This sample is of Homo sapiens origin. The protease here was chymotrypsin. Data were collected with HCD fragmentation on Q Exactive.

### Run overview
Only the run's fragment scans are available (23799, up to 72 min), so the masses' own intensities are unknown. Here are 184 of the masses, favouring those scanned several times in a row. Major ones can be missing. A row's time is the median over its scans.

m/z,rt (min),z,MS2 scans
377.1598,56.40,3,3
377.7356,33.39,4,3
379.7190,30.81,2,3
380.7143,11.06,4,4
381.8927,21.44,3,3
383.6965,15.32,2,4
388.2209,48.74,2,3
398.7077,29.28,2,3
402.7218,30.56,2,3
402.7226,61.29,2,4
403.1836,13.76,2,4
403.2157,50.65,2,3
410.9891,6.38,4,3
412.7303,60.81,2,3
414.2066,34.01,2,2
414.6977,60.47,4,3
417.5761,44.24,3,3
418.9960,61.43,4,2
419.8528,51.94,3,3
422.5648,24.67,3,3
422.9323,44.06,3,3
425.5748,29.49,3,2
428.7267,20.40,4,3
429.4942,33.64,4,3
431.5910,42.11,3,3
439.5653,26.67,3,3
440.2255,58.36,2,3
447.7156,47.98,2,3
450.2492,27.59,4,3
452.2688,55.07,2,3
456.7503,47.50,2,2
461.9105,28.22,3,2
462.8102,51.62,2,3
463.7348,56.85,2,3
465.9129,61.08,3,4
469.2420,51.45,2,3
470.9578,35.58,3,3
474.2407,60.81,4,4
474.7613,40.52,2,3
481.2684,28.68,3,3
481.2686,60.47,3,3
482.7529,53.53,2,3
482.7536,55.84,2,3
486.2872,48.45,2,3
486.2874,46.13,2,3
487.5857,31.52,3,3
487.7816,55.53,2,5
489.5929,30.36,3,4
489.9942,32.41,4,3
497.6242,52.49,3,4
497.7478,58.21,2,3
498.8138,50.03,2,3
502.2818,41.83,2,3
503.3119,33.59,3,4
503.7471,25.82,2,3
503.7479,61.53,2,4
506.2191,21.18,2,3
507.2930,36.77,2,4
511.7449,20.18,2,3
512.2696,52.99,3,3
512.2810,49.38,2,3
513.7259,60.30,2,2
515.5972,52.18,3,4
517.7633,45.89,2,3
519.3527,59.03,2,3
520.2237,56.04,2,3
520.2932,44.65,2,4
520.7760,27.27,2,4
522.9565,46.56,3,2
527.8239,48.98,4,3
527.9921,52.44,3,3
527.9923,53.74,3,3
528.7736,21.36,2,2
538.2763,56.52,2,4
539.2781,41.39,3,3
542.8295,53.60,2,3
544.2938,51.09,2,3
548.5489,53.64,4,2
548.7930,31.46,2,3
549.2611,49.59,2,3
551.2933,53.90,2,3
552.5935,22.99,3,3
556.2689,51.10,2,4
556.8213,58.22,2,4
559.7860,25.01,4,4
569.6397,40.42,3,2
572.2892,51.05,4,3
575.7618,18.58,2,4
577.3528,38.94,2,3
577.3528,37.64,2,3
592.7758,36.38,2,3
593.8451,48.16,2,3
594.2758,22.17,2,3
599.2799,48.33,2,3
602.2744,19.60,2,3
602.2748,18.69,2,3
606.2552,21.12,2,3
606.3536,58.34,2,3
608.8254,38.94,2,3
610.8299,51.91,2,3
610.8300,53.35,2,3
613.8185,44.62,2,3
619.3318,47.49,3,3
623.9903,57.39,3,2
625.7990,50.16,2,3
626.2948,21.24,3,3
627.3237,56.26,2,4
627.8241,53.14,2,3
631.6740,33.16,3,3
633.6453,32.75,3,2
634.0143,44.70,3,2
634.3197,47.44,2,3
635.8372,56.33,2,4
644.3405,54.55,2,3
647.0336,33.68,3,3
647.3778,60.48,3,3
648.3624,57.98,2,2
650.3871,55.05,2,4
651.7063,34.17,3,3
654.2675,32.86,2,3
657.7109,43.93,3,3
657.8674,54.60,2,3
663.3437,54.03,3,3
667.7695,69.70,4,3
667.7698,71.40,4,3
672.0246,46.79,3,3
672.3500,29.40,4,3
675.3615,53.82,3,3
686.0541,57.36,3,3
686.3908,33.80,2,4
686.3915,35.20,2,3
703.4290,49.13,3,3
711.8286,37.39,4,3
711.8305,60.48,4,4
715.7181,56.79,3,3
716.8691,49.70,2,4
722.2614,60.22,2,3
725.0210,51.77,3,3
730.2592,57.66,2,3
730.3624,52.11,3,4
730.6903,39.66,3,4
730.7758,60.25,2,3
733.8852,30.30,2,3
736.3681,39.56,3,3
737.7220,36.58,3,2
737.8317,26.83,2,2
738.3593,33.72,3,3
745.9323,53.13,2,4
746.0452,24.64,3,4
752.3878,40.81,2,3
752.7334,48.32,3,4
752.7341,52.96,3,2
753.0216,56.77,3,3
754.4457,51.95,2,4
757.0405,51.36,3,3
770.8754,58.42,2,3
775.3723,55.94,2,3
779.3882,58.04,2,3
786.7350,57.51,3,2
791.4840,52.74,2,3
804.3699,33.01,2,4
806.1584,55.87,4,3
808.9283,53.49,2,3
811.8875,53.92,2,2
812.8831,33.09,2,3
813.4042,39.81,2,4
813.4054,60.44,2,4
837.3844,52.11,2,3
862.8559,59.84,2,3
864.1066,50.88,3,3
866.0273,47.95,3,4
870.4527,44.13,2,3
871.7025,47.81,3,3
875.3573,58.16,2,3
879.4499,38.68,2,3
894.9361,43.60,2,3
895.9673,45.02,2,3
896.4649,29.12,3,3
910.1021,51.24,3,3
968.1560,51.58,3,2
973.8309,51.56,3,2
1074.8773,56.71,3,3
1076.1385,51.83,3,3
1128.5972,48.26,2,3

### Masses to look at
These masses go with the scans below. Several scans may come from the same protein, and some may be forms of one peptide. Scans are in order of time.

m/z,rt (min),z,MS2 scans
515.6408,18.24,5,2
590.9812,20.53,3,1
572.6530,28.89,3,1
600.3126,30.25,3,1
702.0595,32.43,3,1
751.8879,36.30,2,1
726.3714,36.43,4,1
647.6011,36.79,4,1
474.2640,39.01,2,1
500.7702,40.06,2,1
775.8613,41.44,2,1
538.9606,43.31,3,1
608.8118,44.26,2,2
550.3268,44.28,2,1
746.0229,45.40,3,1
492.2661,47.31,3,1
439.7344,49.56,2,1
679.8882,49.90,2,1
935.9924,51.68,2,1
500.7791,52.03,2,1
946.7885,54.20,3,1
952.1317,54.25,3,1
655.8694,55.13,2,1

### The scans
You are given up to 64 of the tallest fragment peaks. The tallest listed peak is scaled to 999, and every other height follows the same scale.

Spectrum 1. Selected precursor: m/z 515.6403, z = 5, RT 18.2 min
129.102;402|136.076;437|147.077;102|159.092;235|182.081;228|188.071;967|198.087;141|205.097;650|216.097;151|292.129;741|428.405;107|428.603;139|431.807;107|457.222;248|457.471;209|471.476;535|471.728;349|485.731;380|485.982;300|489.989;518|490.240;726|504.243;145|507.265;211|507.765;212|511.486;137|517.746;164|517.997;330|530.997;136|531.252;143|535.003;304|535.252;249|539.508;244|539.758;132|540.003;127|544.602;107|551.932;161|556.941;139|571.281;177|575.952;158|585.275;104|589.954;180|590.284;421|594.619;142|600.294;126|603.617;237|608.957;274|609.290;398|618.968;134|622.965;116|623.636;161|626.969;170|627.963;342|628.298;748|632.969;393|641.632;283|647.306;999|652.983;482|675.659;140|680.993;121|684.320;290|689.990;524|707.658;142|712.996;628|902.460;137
Marked peaks: none
Candidate: none found

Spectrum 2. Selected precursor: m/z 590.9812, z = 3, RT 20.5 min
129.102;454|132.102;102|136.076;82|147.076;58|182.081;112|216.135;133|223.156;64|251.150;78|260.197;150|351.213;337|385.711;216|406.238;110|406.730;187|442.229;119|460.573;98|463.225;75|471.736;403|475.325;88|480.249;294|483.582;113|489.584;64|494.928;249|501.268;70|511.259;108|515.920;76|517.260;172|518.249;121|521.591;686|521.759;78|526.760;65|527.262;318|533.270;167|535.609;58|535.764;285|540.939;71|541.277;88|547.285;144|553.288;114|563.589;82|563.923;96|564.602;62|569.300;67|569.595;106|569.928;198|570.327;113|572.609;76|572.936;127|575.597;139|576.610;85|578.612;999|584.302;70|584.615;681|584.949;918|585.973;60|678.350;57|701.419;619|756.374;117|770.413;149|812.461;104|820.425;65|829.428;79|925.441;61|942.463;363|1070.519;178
Marked peaks:
132.102 y1
351.213 y5^2+
406.730 b7^2+
442.229 b4
471.736 y7-NH3^2+
480.249 y7^2+
526.760 b9-H2O^2+
527.262 b9-NH3^2+
535.764 b9^2+
553.288 b5-NH3
570.327 b5
678.350 b11^2+
701.419 y5
812.461 b7
820.425 b13^2+
942.463 y7-NH3
1070.519 b9
Candidate: AEIQKLEEERERQL
Confidence: uncertain
Protein: GRB10-interacting GYF protein 2 (GIGYF2, Q6Y7W6), if the peptide is right

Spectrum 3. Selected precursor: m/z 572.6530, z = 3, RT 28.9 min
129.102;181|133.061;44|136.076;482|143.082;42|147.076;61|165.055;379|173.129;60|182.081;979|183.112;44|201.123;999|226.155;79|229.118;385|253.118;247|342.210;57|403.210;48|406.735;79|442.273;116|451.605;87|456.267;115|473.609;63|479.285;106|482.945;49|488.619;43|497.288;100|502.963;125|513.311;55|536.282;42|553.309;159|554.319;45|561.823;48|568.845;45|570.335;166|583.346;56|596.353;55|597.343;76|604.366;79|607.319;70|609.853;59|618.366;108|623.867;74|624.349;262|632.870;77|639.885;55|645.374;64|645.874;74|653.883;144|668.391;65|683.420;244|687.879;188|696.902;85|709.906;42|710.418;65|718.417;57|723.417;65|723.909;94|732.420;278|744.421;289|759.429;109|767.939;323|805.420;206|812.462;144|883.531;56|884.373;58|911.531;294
Marked peaks:
136.076 immonium Y
143.082 int(AA)
182.081 y1
201.123 a2
226.155 int(PK)
229.118 b2
253.118 y2
342.210 b6^2+
403.210 y7^2+
406.735 b7^2+
456.267 b8^2+
513.311 int(RKEV)
553.309 int(PKQQA)
568.845 b10^2+
623.867 b11-H2O^2+
624.349 int(PKQQAA)
632.870 b11^2+
683.420 b6
687.879 y12^2+
696.902 b12^2+
723.417 b13-H2O^2+
723.909 b13-NH3^2+
732.420 b13^2+
744.421 y13^2+
759.429 b14-NH3^2+
767.939 b14^2+
805.420 y7
812.462 b7
883.531 a8
911.531 b8
Candidate: DLIGRKEVPKQQAAY
Confidence: secure
Protein: Protein RCC2 (RCC2, Q9P258)

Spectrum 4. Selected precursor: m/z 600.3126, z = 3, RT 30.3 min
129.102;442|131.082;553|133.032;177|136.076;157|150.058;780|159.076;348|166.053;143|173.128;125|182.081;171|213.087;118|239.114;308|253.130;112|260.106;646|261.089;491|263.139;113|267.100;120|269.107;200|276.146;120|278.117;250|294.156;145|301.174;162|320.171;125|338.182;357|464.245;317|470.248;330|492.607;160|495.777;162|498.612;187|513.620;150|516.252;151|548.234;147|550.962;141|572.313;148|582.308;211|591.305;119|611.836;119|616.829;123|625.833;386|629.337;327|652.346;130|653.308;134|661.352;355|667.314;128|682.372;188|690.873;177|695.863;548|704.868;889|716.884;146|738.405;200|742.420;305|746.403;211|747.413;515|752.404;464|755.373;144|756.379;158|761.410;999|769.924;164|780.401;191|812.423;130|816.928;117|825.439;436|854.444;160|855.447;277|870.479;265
Marked peaks: none
Candidate: no peptide assigned

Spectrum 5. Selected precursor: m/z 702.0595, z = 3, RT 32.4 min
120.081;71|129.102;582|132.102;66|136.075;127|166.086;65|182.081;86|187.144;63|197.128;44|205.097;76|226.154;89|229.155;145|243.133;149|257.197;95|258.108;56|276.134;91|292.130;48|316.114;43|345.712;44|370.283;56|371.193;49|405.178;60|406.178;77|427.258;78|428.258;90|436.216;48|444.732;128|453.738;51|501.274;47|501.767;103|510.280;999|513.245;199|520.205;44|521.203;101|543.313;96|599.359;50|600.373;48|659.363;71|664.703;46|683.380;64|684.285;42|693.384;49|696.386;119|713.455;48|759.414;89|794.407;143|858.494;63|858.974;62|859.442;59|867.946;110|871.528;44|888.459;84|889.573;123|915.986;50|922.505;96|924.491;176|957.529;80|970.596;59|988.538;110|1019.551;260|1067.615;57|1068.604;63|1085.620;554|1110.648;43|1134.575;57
Marked peaks:
129.102 b2^2+
132.102 y1
136.075 immonium Y
226.154 int(PK)
243.133 y2-H2O
257.197 b2
258.108 int(QE)
292.130 int(YQ)
370.283 b3
371.193 y3-H2O
427.258 b8-H2O^2+
501.274 y8-H2O^2+
501.767 y8-NH3^2+
510.280 y8^2+
543.313 b10^2+
600.373 b5
659.363 y17^3+
696.386 precursor-NH3^3+
713.455 b6
759.414 int(PKNKYQ)
794.407 y6
858.494 b15^2+
859.442 y15-NH3^2+
867.946 y15^2+
871.528 b8
915.986 y16-NH3^2+
922.505 y7
924.491 y16^2+
970.596 b9
988.538 y17^2+
1019.551 y8
1067.615 b10-H2O
1068.604 b10-NH3
1085.620 b10
1134.575 y9
Candidate: KKLTELGTVDPKNKYQEL
Confidence: secure
Protein: Ras GTPase-activating-like protein IQGAP1 (IQGAP1, P46940)

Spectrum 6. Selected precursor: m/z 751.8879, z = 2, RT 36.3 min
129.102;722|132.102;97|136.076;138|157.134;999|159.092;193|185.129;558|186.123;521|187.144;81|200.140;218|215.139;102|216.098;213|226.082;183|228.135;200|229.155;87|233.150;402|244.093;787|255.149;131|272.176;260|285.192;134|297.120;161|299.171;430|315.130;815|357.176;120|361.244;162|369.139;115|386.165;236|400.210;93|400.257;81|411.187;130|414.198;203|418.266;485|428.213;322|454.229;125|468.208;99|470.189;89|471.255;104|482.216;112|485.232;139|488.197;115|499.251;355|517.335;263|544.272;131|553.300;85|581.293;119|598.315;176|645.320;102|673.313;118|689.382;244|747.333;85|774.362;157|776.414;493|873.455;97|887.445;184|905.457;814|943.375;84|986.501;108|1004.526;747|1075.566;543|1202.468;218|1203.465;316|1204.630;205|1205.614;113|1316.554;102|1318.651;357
Marked peaks:
132.102 y1
157.134 a2
185.129 b2
186.123 int(GK)
200.140 int(IN-CO)
215.139 y2-H2O
216.098 int(NE-CO)
226.082 int(NE-H2O)
228.135 int(IN)
233.150 y2
244.093 int(NE)
285.192 int(VGK)
297.120 int(NEA-H2O)
299.171 b3
315.130 int(NEA)
357.176 int(INE)
361.244 y3
400.257 y4-H2O
411.187 b4-NH3
414.198 int(NEAV)
418.266 y4
428.213 b4
471.255 a5
499.251 b5
517.335 y5
581.293 b6-NH3
598.315 b6
689.382 y7
776.414 y8
887.445 y9-H2O
905.457 y9
1004.526 y10
1075.566 y11
1318.651 y13
Candidate: AINEAVESGDVGKTL
Confidence: secure
Protein: Ras GTPase-activating-like protein IQGAP1 (IQGAP1, P46940)

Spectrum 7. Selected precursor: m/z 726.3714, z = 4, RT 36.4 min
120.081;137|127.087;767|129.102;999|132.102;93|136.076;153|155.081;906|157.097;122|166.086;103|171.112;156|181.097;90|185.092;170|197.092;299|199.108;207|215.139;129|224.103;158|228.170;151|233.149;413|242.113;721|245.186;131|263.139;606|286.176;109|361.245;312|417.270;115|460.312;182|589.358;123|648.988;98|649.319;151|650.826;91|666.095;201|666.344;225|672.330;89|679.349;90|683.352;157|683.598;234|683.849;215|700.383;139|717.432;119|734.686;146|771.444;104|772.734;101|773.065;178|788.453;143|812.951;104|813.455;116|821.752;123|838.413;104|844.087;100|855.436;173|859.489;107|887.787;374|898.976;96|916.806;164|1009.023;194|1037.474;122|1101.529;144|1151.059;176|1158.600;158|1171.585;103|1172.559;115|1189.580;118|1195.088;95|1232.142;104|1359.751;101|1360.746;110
Marked peaks:
120.081 immonium F
127.087 a2
132.102 y1
136.076 immonium Y
155.081 b2
157.097 int(PS-CO)
171.112 int(LG)
181.097 int(PT-H2O)
185.092 int(PS)
199.108 int(PT)
215.139 y2-H2O
224.103 b3-H2O
228.170 int(VK)
233.149 y2
242.113 b3
286.176 y5-H2O^2+
361.245 y3
460.312 y4
589.358 y5
666.095 y25^4+
666.344 y25^4+ 13C
700.383 y6-NH3
772.734 y22^3+
773.065 y22^3+ 13C
788.453 y7
812.951 y15^2+
813.455 y15^2+ 13C
821.752 y23^3+
855.436 y24^3+
859.489 y8
887.787 y25^3+
898.976 y17^2+
916.806 y26^3+
1009.023 y19^2+
1158.600 y22^2+
1232.142 y23^2+
1359.751 y13
1360.746 y13 13C
Candidate: GPSPTFGELGYGDHKPKSSTAAQEVKTL
Confidence: secure
Protein: Protein RCC2 (RCC2, Q9P258)

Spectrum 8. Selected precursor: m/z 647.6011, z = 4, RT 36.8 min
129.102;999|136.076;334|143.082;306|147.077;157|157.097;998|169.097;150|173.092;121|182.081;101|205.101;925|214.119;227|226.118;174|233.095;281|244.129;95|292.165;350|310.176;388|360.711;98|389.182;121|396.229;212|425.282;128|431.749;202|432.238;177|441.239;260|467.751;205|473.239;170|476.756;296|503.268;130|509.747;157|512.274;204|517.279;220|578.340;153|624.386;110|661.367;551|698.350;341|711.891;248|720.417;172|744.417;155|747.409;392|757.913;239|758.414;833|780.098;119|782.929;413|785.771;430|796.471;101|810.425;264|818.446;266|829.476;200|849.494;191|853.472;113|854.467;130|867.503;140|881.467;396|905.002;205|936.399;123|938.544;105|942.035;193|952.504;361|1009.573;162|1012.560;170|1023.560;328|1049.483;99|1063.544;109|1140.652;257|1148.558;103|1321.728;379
Marked peaks:
129.102 a2
136.076 immonium Y
157.097 b2
503.268 y8-H2O^2+
512.274 y8^2+
782.929 b15^2+
853.472 y15^2+
1063.544 b10-NH3
Candidate: GVFVRHN[+0.9840]ATPVVKASGRELC[+57.0215]YIL
Confidence: outside chance
Next best: GVFVRHNATPVVKASGRELC[+57.0215]YIL at M+1 (outside chance); KSFFKQNEKEKPQANVPSALPSL (outside chance)
Protein: Metabotropic glutamate receptor 2 (GRM2, Q14416), if the peptide is right

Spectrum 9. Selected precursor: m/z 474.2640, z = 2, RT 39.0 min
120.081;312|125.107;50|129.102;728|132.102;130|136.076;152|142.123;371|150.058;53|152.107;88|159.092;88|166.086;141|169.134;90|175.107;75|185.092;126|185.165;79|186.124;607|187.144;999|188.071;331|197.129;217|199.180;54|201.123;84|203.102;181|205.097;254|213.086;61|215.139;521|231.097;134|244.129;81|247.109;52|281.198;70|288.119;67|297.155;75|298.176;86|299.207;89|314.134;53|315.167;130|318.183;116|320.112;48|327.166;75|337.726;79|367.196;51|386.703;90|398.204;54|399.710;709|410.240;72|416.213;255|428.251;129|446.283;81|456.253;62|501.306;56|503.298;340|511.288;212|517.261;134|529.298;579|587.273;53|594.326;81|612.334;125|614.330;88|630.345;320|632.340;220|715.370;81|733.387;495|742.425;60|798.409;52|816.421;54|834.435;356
Marked peaks:
159.092 immonium W
187.144 a2
197.129 b2-H2O
205.097 y1
215.139 b2
288.119 int(TEG)
297.155 int(EGK-H2O)
298.176 b3-H2O
299.207 int(GKL)
315.167 int(EGK)
318.183 y2
367.196 y6^2+
416.213 int(TEGK)
428.251 int(EGKL)
503.298 y4
612.334 b6-H2O
614.330 y5-H2O
630.345 b6
632.340 y5
715.370 y6-H2O
733.387 y6
816.421 y7-H2O
834.435 y7
Candidate: ITTEGKLW
Confidence: secure
Protein: Protein RCC2 (RCC2, Q9P258)

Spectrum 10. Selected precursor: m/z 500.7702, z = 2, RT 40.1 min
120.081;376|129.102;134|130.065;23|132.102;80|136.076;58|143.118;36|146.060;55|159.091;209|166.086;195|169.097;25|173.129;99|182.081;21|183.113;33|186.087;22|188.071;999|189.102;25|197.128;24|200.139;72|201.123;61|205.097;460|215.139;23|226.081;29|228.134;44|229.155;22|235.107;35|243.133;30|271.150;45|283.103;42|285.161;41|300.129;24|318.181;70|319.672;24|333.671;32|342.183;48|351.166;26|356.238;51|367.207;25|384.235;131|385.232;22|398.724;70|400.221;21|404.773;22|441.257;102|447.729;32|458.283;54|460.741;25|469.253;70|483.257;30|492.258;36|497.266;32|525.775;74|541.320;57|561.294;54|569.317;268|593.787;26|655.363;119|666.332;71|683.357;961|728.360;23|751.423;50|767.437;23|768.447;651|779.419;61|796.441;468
Marked peaks:
159.091 immonium W
186.087 int(GQ)
200.139 int(NL-CO)
205.097 y1
228.134 int(NL)
271.150 b2
285.161 b5^2+
300.129 int(GQN)
318.181 y2
333.671 b6-NH3^2+
342.183 b6^2+
356.238 a3
367.207 b3-NH3
384.235 b3
398.724 b7^2+
441.257 b4
492.258 precursor-NH3^2+
541.320 a5
569.317 b5
655.363 a6
666.332 b6-NH3
683.357 b6
768.447 a7
779.419 b7-NH3
796.441 b7
Candidate: RNLGQNLW
Confidence: probable
Protein: Protein RCC2 (RCC2, Q9P258)

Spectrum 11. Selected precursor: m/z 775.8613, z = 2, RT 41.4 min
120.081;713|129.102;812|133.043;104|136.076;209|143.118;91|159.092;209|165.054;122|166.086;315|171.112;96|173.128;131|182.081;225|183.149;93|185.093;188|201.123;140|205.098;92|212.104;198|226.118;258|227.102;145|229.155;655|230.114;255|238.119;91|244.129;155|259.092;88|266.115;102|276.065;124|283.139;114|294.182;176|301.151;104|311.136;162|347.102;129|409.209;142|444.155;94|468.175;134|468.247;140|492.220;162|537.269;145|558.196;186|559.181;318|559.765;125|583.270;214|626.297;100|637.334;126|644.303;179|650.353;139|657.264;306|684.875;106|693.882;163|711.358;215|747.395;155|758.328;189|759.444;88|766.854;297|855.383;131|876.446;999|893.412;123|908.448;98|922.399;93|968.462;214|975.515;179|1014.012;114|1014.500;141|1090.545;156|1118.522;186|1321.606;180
Marked peaks:
120.081 immonium F
133.043 immonium C(cam)
166.086 y1
212.104 b2-H2O
230.114 b2
283.139 b3-H2O
294.182 y2
301.151 b3
347.102 int(AC[+57.0215]D)
409.209 y3
444.155 b4-NH3
468.247 int(PELQ)
537.269 y4
558.196 b5-H2O
559.181 b5-NH3
583.270 int(PELQD)
650.353 y5
657.264 b6-H2O
766.854 precursor-H2O^2+
876.446 y7
975.515 y8
1090.545 y9
1321.606 y11
Candidate: QTAC[+57.0215]DVPELQDKF
Confidence: secure
Protein: Ras GTPase-activating-like protein IQGAP1 (IQGAP1, P46940)

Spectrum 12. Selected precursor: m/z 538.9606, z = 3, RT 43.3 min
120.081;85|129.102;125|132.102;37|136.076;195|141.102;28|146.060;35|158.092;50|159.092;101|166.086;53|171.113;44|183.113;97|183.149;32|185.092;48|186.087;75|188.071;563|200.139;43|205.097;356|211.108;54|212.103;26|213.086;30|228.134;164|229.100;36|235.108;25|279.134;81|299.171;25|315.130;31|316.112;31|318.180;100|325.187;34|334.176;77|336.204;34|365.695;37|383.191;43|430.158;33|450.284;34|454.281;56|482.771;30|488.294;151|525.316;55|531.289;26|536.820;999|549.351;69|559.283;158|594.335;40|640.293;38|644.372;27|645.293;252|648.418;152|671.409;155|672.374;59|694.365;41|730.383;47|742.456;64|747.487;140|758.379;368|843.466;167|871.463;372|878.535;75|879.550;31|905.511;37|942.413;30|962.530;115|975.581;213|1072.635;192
Marked peaks:
120.081 immonium F
166.086 y1
200.139 a2
211.108 b2-NH3
228.134 b2
299.171 b3
315.130 int(NAE)
316.112 int(AED)
430.158 int(NAED)
450.284 y3
488.294 y8^2+
536.820 y9^2+
549.351 y4
594.335 y10^2+
640.293 b6
648.418 y5
747.487 y6
878.535 y7
975.581 y8
1072.635 y9
Candidate: INAEDPPMVVVRKF
Confidence: secure
Protein: Ras GTPase-activating-like protein IQGAP1 (IQGAP1, P46940)

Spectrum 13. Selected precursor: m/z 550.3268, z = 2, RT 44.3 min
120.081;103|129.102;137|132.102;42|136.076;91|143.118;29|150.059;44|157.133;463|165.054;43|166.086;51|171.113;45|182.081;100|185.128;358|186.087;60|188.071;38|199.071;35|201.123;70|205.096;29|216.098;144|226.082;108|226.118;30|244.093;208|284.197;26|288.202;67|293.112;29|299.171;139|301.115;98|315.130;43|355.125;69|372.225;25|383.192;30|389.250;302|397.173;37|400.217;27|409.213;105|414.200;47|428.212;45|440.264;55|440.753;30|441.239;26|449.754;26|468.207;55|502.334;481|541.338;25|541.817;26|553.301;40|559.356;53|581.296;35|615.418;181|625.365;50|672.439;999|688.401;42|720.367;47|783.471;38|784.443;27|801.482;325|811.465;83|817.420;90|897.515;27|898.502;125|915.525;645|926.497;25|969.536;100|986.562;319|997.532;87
Marked peaks:
132.102 y1
143.118 int(GL-CO)
157.133 a2
171.113 int(GL)
185.128 b2
186.087 int(AN)
216.098 int(NE-CO)
226.082 int(NE-H2O)
244.093 int(NE)
284.197 int(GLI)
288.202 y2
299.171 b3
301.115 int(NEG)
315.130 int(ANE)
372.225 y3-NH3
389.250 y3
400.217 a4
414.200 int(NEGL)
428.212 b4
449.754 y8-NH3^2+
468.207 b5-NH3
502.334 y4
541.817 precursor-NH3^2+
581.296 b6-NH3
615.418 y5
672.439 y6
783.471 y7-H2O
801.482 y7
897.515 y8-H2O
898.502 y8-NH3
915.525 y8
969.536 y9-NH3
986.562 y9
Candidate: LANEGLITRL
Confidence: secure
Protein: Ras GTPase-activating-like protein IQGAP1 (IQGAP1, P46940)

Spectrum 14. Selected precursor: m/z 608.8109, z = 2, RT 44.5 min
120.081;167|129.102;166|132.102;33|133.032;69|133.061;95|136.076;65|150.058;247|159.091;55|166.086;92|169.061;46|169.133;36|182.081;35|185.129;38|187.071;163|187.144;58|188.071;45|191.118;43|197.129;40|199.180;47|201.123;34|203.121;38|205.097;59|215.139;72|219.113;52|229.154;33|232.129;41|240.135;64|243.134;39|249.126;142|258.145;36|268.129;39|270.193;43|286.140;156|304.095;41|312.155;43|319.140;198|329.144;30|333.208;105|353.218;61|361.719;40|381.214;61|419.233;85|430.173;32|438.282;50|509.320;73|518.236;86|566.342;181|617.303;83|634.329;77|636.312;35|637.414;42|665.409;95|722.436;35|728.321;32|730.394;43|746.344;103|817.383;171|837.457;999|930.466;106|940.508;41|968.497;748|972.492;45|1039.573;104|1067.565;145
Marked peaks:
136.076 immonium Y
169.061 b2-H2O
182.081 y1
187.071 b2
258.145 a3
268.129 b3-H2O
286.140 b3
319.140 y2
381.214 b4-H2O
430.173 y3-NH3
518.236 y4
617.303 y5
746.344 y6
817.383 y7
930.466 y8
Candidate: EGVLAEVAQHY at M+1
Confidence: probable
Protein: Ras GTPase-activating-like protein IQGAP1 (IQGAP1, P46940)
Apparently also in the isolation window: RLPAAGVGDMVM, 2+, precursor 608.81. Ions: y1 150.058, y2 249.126, b2 270.193, b4 438.282, b5 509.320, b6 566.342, b7 665.409, b9 837.457, b10 968.497, b11 1067.565

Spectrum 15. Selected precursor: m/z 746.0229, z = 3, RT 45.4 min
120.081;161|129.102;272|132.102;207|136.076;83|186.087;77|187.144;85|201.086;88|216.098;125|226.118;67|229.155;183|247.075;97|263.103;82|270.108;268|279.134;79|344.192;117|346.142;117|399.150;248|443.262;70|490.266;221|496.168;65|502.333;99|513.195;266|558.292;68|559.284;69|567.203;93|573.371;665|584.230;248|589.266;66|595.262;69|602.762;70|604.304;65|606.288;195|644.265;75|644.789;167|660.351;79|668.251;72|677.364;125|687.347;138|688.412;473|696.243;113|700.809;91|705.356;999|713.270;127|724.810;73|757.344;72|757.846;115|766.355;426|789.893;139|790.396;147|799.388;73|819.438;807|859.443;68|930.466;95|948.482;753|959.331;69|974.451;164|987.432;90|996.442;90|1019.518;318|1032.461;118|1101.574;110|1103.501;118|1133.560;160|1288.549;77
Marked peaks:
120.081 immonium F
132.102 y1
186.087 int(NA)
201.086 int(AE)
216.098 b2
247.075 int(MD)
263.103 int(FD)
270.108 int(PGD)
344.192 b3
399.150 int(PGDE)
490.266 int(KFDV)
502.333 y4
513.195 int(PGDEN)
573.371 y5
584.230 int(PGDENA)
589.266 b5-NH3
606.288 b5
644.789 b12^2+
677.364 a6
687.347 b6-H2O
705.356 b6
757.344 y14-H2O^2+
757.846 y14-NH3^2+
766.355 y14^2+
819.438 y7
930.466 y8-H2O
948.482 y8
974.451 b9
987.432 b18-H2O^2+
996.442 b18^2+
1019.518 y9
1103.501 b10
1133.560 y10
Candidate: TNKFDVPGDENAEMDARTIL
Confidence: secure
Protein: Ras GTPase-activating-like protein IQGAP1 (IQGAP1, P46940)

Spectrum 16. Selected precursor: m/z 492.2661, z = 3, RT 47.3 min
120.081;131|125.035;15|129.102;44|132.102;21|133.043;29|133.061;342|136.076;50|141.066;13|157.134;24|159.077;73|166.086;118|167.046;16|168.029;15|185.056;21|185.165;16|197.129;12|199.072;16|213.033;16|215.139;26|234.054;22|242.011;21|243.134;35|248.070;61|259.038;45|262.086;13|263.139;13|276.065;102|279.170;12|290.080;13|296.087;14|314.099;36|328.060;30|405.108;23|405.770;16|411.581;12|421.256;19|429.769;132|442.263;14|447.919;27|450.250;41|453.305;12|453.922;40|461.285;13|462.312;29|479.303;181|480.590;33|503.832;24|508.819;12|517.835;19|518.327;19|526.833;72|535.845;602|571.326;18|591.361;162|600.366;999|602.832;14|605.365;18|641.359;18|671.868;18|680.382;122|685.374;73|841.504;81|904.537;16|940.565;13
Marked peaks:
120.081 immonium F
133.043 immonium C(cam)
166.086 y1
197.129 int(VP)
215.139 int(EL-CO)
243.134 int(EL)
248.070 a2
262.086 int(C[+57.0215]E-CO)
276.065 b2
279.170 y2
290.080 int(C[+57.0215]E)
405.108 b3
421.256 y7-NH3^2+
429.769 y7^2+
453.922 y11^3+
479.303 y8^2+
535.845 y9^2+
591.361 y10-H2O^2+
600.366 y10^2+
671.868 y11-NH3^2+
680.382 y11^2+
841.504 y7-NH3
940.565 y8-NH3
Candidate: DC[+57.0215]ELVPRRVAIF
Confidence: secure
Protein: Protein RCC2 (RCC2, Q9P258)

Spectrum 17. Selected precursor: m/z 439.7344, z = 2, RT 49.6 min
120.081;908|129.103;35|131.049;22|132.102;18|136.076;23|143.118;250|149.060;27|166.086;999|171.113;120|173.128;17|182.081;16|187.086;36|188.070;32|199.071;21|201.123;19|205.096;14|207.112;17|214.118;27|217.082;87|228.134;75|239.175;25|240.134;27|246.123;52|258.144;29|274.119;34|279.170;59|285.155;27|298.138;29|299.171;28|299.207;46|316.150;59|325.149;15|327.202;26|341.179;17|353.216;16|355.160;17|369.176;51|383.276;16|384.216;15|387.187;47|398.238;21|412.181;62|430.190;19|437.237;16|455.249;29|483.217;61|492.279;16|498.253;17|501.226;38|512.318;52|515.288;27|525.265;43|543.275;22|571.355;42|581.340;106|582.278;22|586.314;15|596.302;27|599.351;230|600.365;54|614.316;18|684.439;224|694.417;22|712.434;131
Marked peaks:
120.081 immonium F
143.118 a2
166.086 y1
171.113 b2
199.071 int(SE-H2O)
214.118 int(VGG)
217.082 int(SE)
228.134 int(GGL)
240.134 b3-H2O
258.144 b3
279.170 y2
298.138 int(VSE-H2O)
316.150 int(VSE)
327.202 int(VGGL)
369.176 b4-H2O
387.187 b4
492.279 y5
525.265 b6-H2O
543.275 b6
Candidate: AVSEVGGLF
Confidence: probable
Protein: Protein RCC2 (RCC2, Q9P258)

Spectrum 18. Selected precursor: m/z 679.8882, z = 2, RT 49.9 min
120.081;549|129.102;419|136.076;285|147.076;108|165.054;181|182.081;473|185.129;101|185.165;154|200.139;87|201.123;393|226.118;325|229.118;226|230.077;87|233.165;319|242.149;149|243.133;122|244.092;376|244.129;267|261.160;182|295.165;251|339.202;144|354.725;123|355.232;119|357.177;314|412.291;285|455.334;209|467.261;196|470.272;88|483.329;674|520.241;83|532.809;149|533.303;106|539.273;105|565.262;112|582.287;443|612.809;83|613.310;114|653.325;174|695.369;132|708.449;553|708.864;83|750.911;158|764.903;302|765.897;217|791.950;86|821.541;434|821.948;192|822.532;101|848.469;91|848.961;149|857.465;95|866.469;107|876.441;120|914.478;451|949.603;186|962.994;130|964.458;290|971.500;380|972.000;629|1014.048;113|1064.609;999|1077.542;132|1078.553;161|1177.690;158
Marked peaks:
136.076 immonium Y
182.081 y1
242.149 int(GLA)
295.165 y2
339.202 int(PQI)
354.725 b7^2+
355.232 int(LGLA)
357.177 int(IQD)
412.291 b4
455.334 a5
467.261 int(PQIQ)
483.329 b5
520.241 y4-H2O
532.809 b10^2+
582.287 int(PQIQD)
695.369 int(PQIQDL)
708.449 b7
876.441 y7
1064.609 b10
1177.690 b11
Candidate: KLGLAPQIQDLY
Confidence: probable
Protein: Ras GTPase-activating-like protein IQGAP1 (IQGAP1, P46940)

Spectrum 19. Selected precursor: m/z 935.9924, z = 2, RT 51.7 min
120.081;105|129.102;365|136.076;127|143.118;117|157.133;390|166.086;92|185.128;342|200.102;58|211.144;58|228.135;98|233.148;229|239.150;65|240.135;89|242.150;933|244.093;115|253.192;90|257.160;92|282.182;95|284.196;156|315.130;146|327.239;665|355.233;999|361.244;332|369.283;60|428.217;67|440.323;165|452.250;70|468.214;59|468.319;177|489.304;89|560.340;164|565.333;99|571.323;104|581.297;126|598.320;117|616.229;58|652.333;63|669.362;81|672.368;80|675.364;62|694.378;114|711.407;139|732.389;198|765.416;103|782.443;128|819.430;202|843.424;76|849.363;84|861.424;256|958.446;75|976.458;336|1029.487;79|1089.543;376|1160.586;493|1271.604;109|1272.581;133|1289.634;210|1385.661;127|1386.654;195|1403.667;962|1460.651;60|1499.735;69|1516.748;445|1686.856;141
Marked peaks:
157.133 a2
185.128 b2
200.102 int(AQ)
228.135 int(IN)
233.148 y2
242.150 b3
244.093 int(NE)
257.160 int(QK)
284.196 int(IGL)
315.130 int(NEA)
327.239 a4
355.233 b4
361.244 y3
428.217 int(INEA)
440.323 a5
468.319 b5
489.304 y4
560.340 y5
565.333 b6-NH3
675.364 y6
694.378 b7-NH3
711.407 b7
732.389 y7
765.416 b8-NH3
782.443 b8
843.424 y8-H2O
861.424 y8
958.446 y9-H2O
976.458 y9
1089.543 y10
1160.586 y11
1271.604 y12-H2O
1272.581 y12-NH3
1289.634 y12
1385.661 y13-H2O
1386.654 y13-NH3
1403.667 y13
1499.735 y14-NH3
1516.748 y14
1686.856 y16
Candidate: AIGLINEALDEGDAQKTL
Confidence: secure
Protein: Ras GTPase-activating-like protein IQGAP1 (IQGAP1, P46940)

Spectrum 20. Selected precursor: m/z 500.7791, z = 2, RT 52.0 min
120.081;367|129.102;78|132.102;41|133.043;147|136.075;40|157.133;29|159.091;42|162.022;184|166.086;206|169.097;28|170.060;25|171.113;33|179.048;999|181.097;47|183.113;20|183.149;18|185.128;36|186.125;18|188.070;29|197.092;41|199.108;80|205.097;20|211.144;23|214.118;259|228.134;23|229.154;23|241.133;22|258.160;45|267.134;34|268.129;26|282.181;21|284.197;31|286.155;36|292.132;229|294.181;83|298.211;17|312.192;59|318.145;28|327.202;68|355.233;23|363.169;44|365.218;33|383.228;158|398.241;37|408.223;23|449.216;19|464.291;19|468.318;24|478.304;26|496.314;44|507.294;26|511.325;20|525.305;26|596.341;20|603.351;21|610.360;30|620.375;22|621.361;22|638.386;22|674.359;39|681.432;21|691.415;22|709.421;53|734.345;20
Marked peaks:
133.043 immonium C(cam)
157.133 int(IA-CO)
171.113 int(PT-CO)
179.048 y1
181.097 int(PT-H2O)
183.149 int(LP-CO)
185.128 int(IA)
186.125 a2
197.092 b2-NH3
199.108 int(PT)
211.144 int(LP)
214.118 b2
228.134 int(NL)
292.132 y2
294.181 int(LPT-H2O)
298.211 int(IAL)
312.192 int(LPT)
327.202 b3
363.169 y3
383.228 int(PTIA)
496.314 int(PTIAL)
507.294 b5-H2O
525.305 b5
620.375 b6-H2O
621.361 b6-NH3
638.386 b6
674.359 y6
681.432 a7
691.415 b7-H2O
709.421 b7
Candidate: VNLPTIALC[+57.0215]
Confidence: probable

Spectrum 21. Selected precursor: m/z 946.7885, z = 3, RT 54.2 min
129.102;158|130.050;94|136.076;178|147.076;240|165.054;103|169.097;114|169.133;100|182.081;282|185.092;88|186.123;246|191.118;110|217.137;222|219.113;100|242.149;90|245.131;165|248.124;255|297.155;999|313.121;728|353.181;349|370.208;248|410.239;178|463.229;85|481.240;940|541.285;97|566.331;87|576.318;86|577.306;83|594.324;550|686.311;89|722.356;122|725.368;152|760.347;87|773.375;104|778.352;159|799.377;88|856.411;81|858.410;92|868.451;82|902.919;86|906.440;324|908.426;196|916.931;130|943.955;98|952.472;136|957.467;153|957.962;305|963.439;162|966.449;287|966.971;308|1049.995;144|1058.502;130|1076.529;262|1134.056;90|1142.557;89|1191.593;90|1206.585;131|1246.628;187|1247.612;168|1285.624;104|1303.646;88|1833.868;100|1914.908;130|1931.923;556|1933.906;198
Marked peaks:
136.076 immonium Y
169.097 int(PA)
182.081 y1
185.092 int(PS)
191.118 a2
217.137 int(IM-CO)
219.113 b2
242.149 int(QL)
245.131 int(IM)
297.155 int(PAQ)
313.121 y2
353.181 int(PSPA)
410.239 int(PAQI)
481.240 int(PSPAQ)
594.324 int(PSPAQI)
722.356 y6
760.347 b7-H2O
773.375 b15^2+
778.352 b7
906.440 y8
908.426 b18-NH3^2+
916.931 b18^2+
957.467 b19-H2O^2+
957.962 b19-NH3^2+
963.439 b9
1049.995 b21-NH3^2+
1058.502 b21^2+
1076.529 b10
1134.056 b23-NH3^2+
1142.557 b23^2+
1206.585 b24^2+
1246.628 b12
1285.624 b13-H2O
1303.646 b13
1914.908 b19-NH3
1931.923 b19
Candidate: AFGENKMGQLGLGNQTDAVPSPAQIMY at M+1
Confidence: secure
Protein: Protein RCC2 (RCC2, Q9P258)

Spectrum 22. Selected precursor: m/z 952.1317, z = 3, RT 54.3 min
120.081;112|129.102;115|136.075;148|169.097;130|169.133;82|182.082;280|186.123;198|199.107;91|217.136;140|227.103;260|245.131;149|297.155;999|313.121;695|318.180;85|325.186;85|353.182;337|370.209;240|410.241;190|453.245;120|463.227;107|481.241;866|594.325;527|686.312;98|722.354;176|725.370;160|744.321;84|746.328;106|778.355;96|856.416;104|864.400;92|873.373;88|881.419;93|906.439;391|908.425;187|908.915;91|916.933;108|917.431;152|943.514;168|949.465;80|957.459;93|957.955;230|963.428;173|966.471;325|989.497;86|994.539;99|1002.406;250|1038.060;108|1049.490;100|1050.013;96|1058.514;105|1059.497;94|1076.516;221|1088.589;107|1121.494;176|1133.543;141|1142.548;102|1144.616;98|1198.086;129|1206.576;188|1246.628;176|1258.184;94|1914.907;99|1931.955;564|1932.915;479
Marked peaks:
120.081 immonium F
136.075 immonium Y
182.082 y1
297.155 int(PAQ)
353.182 int(PSPA)
410.241 int(PAQI)
481.241 int(PSPAQ)
594.325 int(PSPAQI)
778.355 b7
881.419 b17^2+
908.425 b18-NH3^2+
916.933 b18^2+
917.431 b18^2+ 13C
957.459 b19-H2O^2+
957.955 b19-NH3^2+
963.428 b9
966.471 b19^2+
1049.490 b21-H2O^2+
1050.013 b21-NH3^2+
1058.514 b21^2+
1059.497 b10-NH3
1076.516 b10
1133.543 b11
1142.548 b23^2+
1198.086 b24-NH3^2+
1206.576 b24^2+
1246.628 b12
1914.907 b19-NH3
1931.955 b19
Candidate: AFGENKMGQLGLGNQTDAVPSPAQIM[+15.9949]Y at M+1
Confidence: uncertain
Next best: AFGENKMGQLGLGNQTDAVP[+15.9949]SPAQIMY at M+1 (outside chance)
Same sequence; the site is what is uncertain.
Protein: Protein RCC2 (RCC2, Q9P258)

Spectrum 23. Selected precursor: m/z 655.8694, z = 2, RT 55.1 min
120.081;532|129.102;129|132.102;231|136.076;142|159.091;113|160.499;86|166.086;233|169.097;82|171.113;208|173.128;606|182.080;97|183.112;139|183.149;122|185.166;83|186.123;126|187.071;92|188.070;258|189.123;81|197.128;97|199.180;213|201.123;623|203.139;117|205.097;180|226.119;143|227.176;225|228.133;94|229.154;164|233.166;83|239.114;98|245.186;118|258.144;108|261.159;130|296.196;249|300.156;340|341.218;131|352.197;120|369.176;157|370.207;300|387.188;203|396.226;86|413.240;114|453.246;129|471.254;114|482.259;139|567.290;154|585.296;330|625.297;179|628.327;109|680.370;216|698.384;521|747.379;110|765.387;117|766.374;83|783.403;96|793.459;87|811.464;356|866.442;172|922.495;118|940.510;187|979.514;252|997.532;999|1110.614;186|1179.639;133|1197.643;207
Marked peaks:
132.102 y1
171.113 int(IG)
173.128 a2
183.112 b2-H2O
187.071 int(GE)
199.180 int(II-CO)
201.123 b2
227.176 int(II)
228.133 int(IN)
239.114 int(TH)
258.144 int(SIG)
296.196 b3-H2O
300.156 int(IGE)
341.218 int(IIN)
352.197 y3-H2O
370.207 y3
387.188 int(SIGE)
413.240 int(IGEI)
453.246 y4-H2O
471.254 y4
482.259 b5-H2O
567.290 y5-H2O
585.296 y5
680.370 y6-H2O
698.384 y6
793.459 y7-H2O
811.464 y7
922.495 y8-H2O
940.510 y8
979.514 y9-H2O
997.532 y9
1110.614 y10
1179.639 b11
1197.643 y11
Candidate: ISIGEIINTHTL
Confidence: secure
Protein: Ras GTPase-activating-like protein IQGAP1 (IQGAP1, P46940)

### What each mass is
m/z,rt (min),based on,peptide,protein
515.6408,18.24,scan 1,unassigned,-
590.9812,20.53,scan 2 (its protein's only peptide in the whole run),AEIQKLEEERERQL (only a guess),"GIGYF2, if the peptide is right (rests on one peptide)"
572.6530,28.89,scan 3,DLIGRKEVPKQQAAY,RCC2
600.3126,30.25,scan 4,unassigned,-
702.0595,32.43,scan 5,KKLTELGTVDPKNKYQEL,IQGAP1
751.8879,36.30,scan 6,AINEAVESGDVGKTL,IQGAP1
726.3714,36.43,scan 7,GPSPTFGELGYGDHKPKSSTAAQEVKTL,RCC2
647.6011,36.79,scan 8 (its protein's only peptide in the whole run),GVFVRHN[+0.9840]ATPVVKASGRELC[+57.0215]YIL (only a guess),"GRM2, if the peptide is right (rests on one peptide)"
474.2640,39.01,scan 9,ITTEGKLW,RCC2
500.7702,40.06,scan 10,RNLGQNLW,RCC2
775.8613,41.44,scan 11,QTAC[+57.0215]DVPELQDKF,IQGAP1
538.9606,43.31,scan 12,INAEDPPMVVVRKF,IQGAP1
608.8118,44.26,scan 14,EGVLAEVAQHY at M+1,IQGAP1
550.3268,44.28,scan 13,LANEGLITRL,IQGAP1
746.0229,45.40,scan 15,TNKFDVPGDENAEMDARTIL,IQGAP1
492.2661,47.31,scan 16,DC[+57.0215]ELVPRRVAIF,RCC2
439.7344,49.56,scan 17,AVSEVGGLF,RCC2
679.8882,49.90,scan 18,KLGLAPQIQDLY,IQGAP1
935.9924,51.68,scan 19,AIGLINEALDEGDAQKTL,IQGAP1
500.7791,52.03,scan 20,VNLPTIALC[+57.0215],-
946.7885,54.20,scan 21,AFGENKMGQLGLGNQTDAVPSPAQIMY at M+1,RCC2
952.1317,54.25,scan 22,AFGENKMGQLGLGNQTDAVPSPAQIM[+15.9949]Y at M+1 (site uncertain),RCC2
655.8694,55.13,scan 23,ISIGEIINTHTL,IQGAP1

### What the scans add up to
- Scans 3, 7, 9, 10, 16, 17, 21 and 22: 7 peptides of Protein RCC2 (RCC2, Q9P258). These scans cover residues 115-137, 165-172, 225-251, 304-315, 398-406 and 454-481 of its 522 residues.
- Scans 5, 6, 11, 12, 13, 14, 15, 18, 19 and 23: 10 peptides of Ras GTPase-activating-like protein IQGAP1 (IQGAP1, P46940). These scans cover residues 161-172, 541-558, 569-579, 629-643, 743-752, 859-872, 1267-1279, 1297-1308, 1366-1385 and 1464-1481 of its 1657 residues.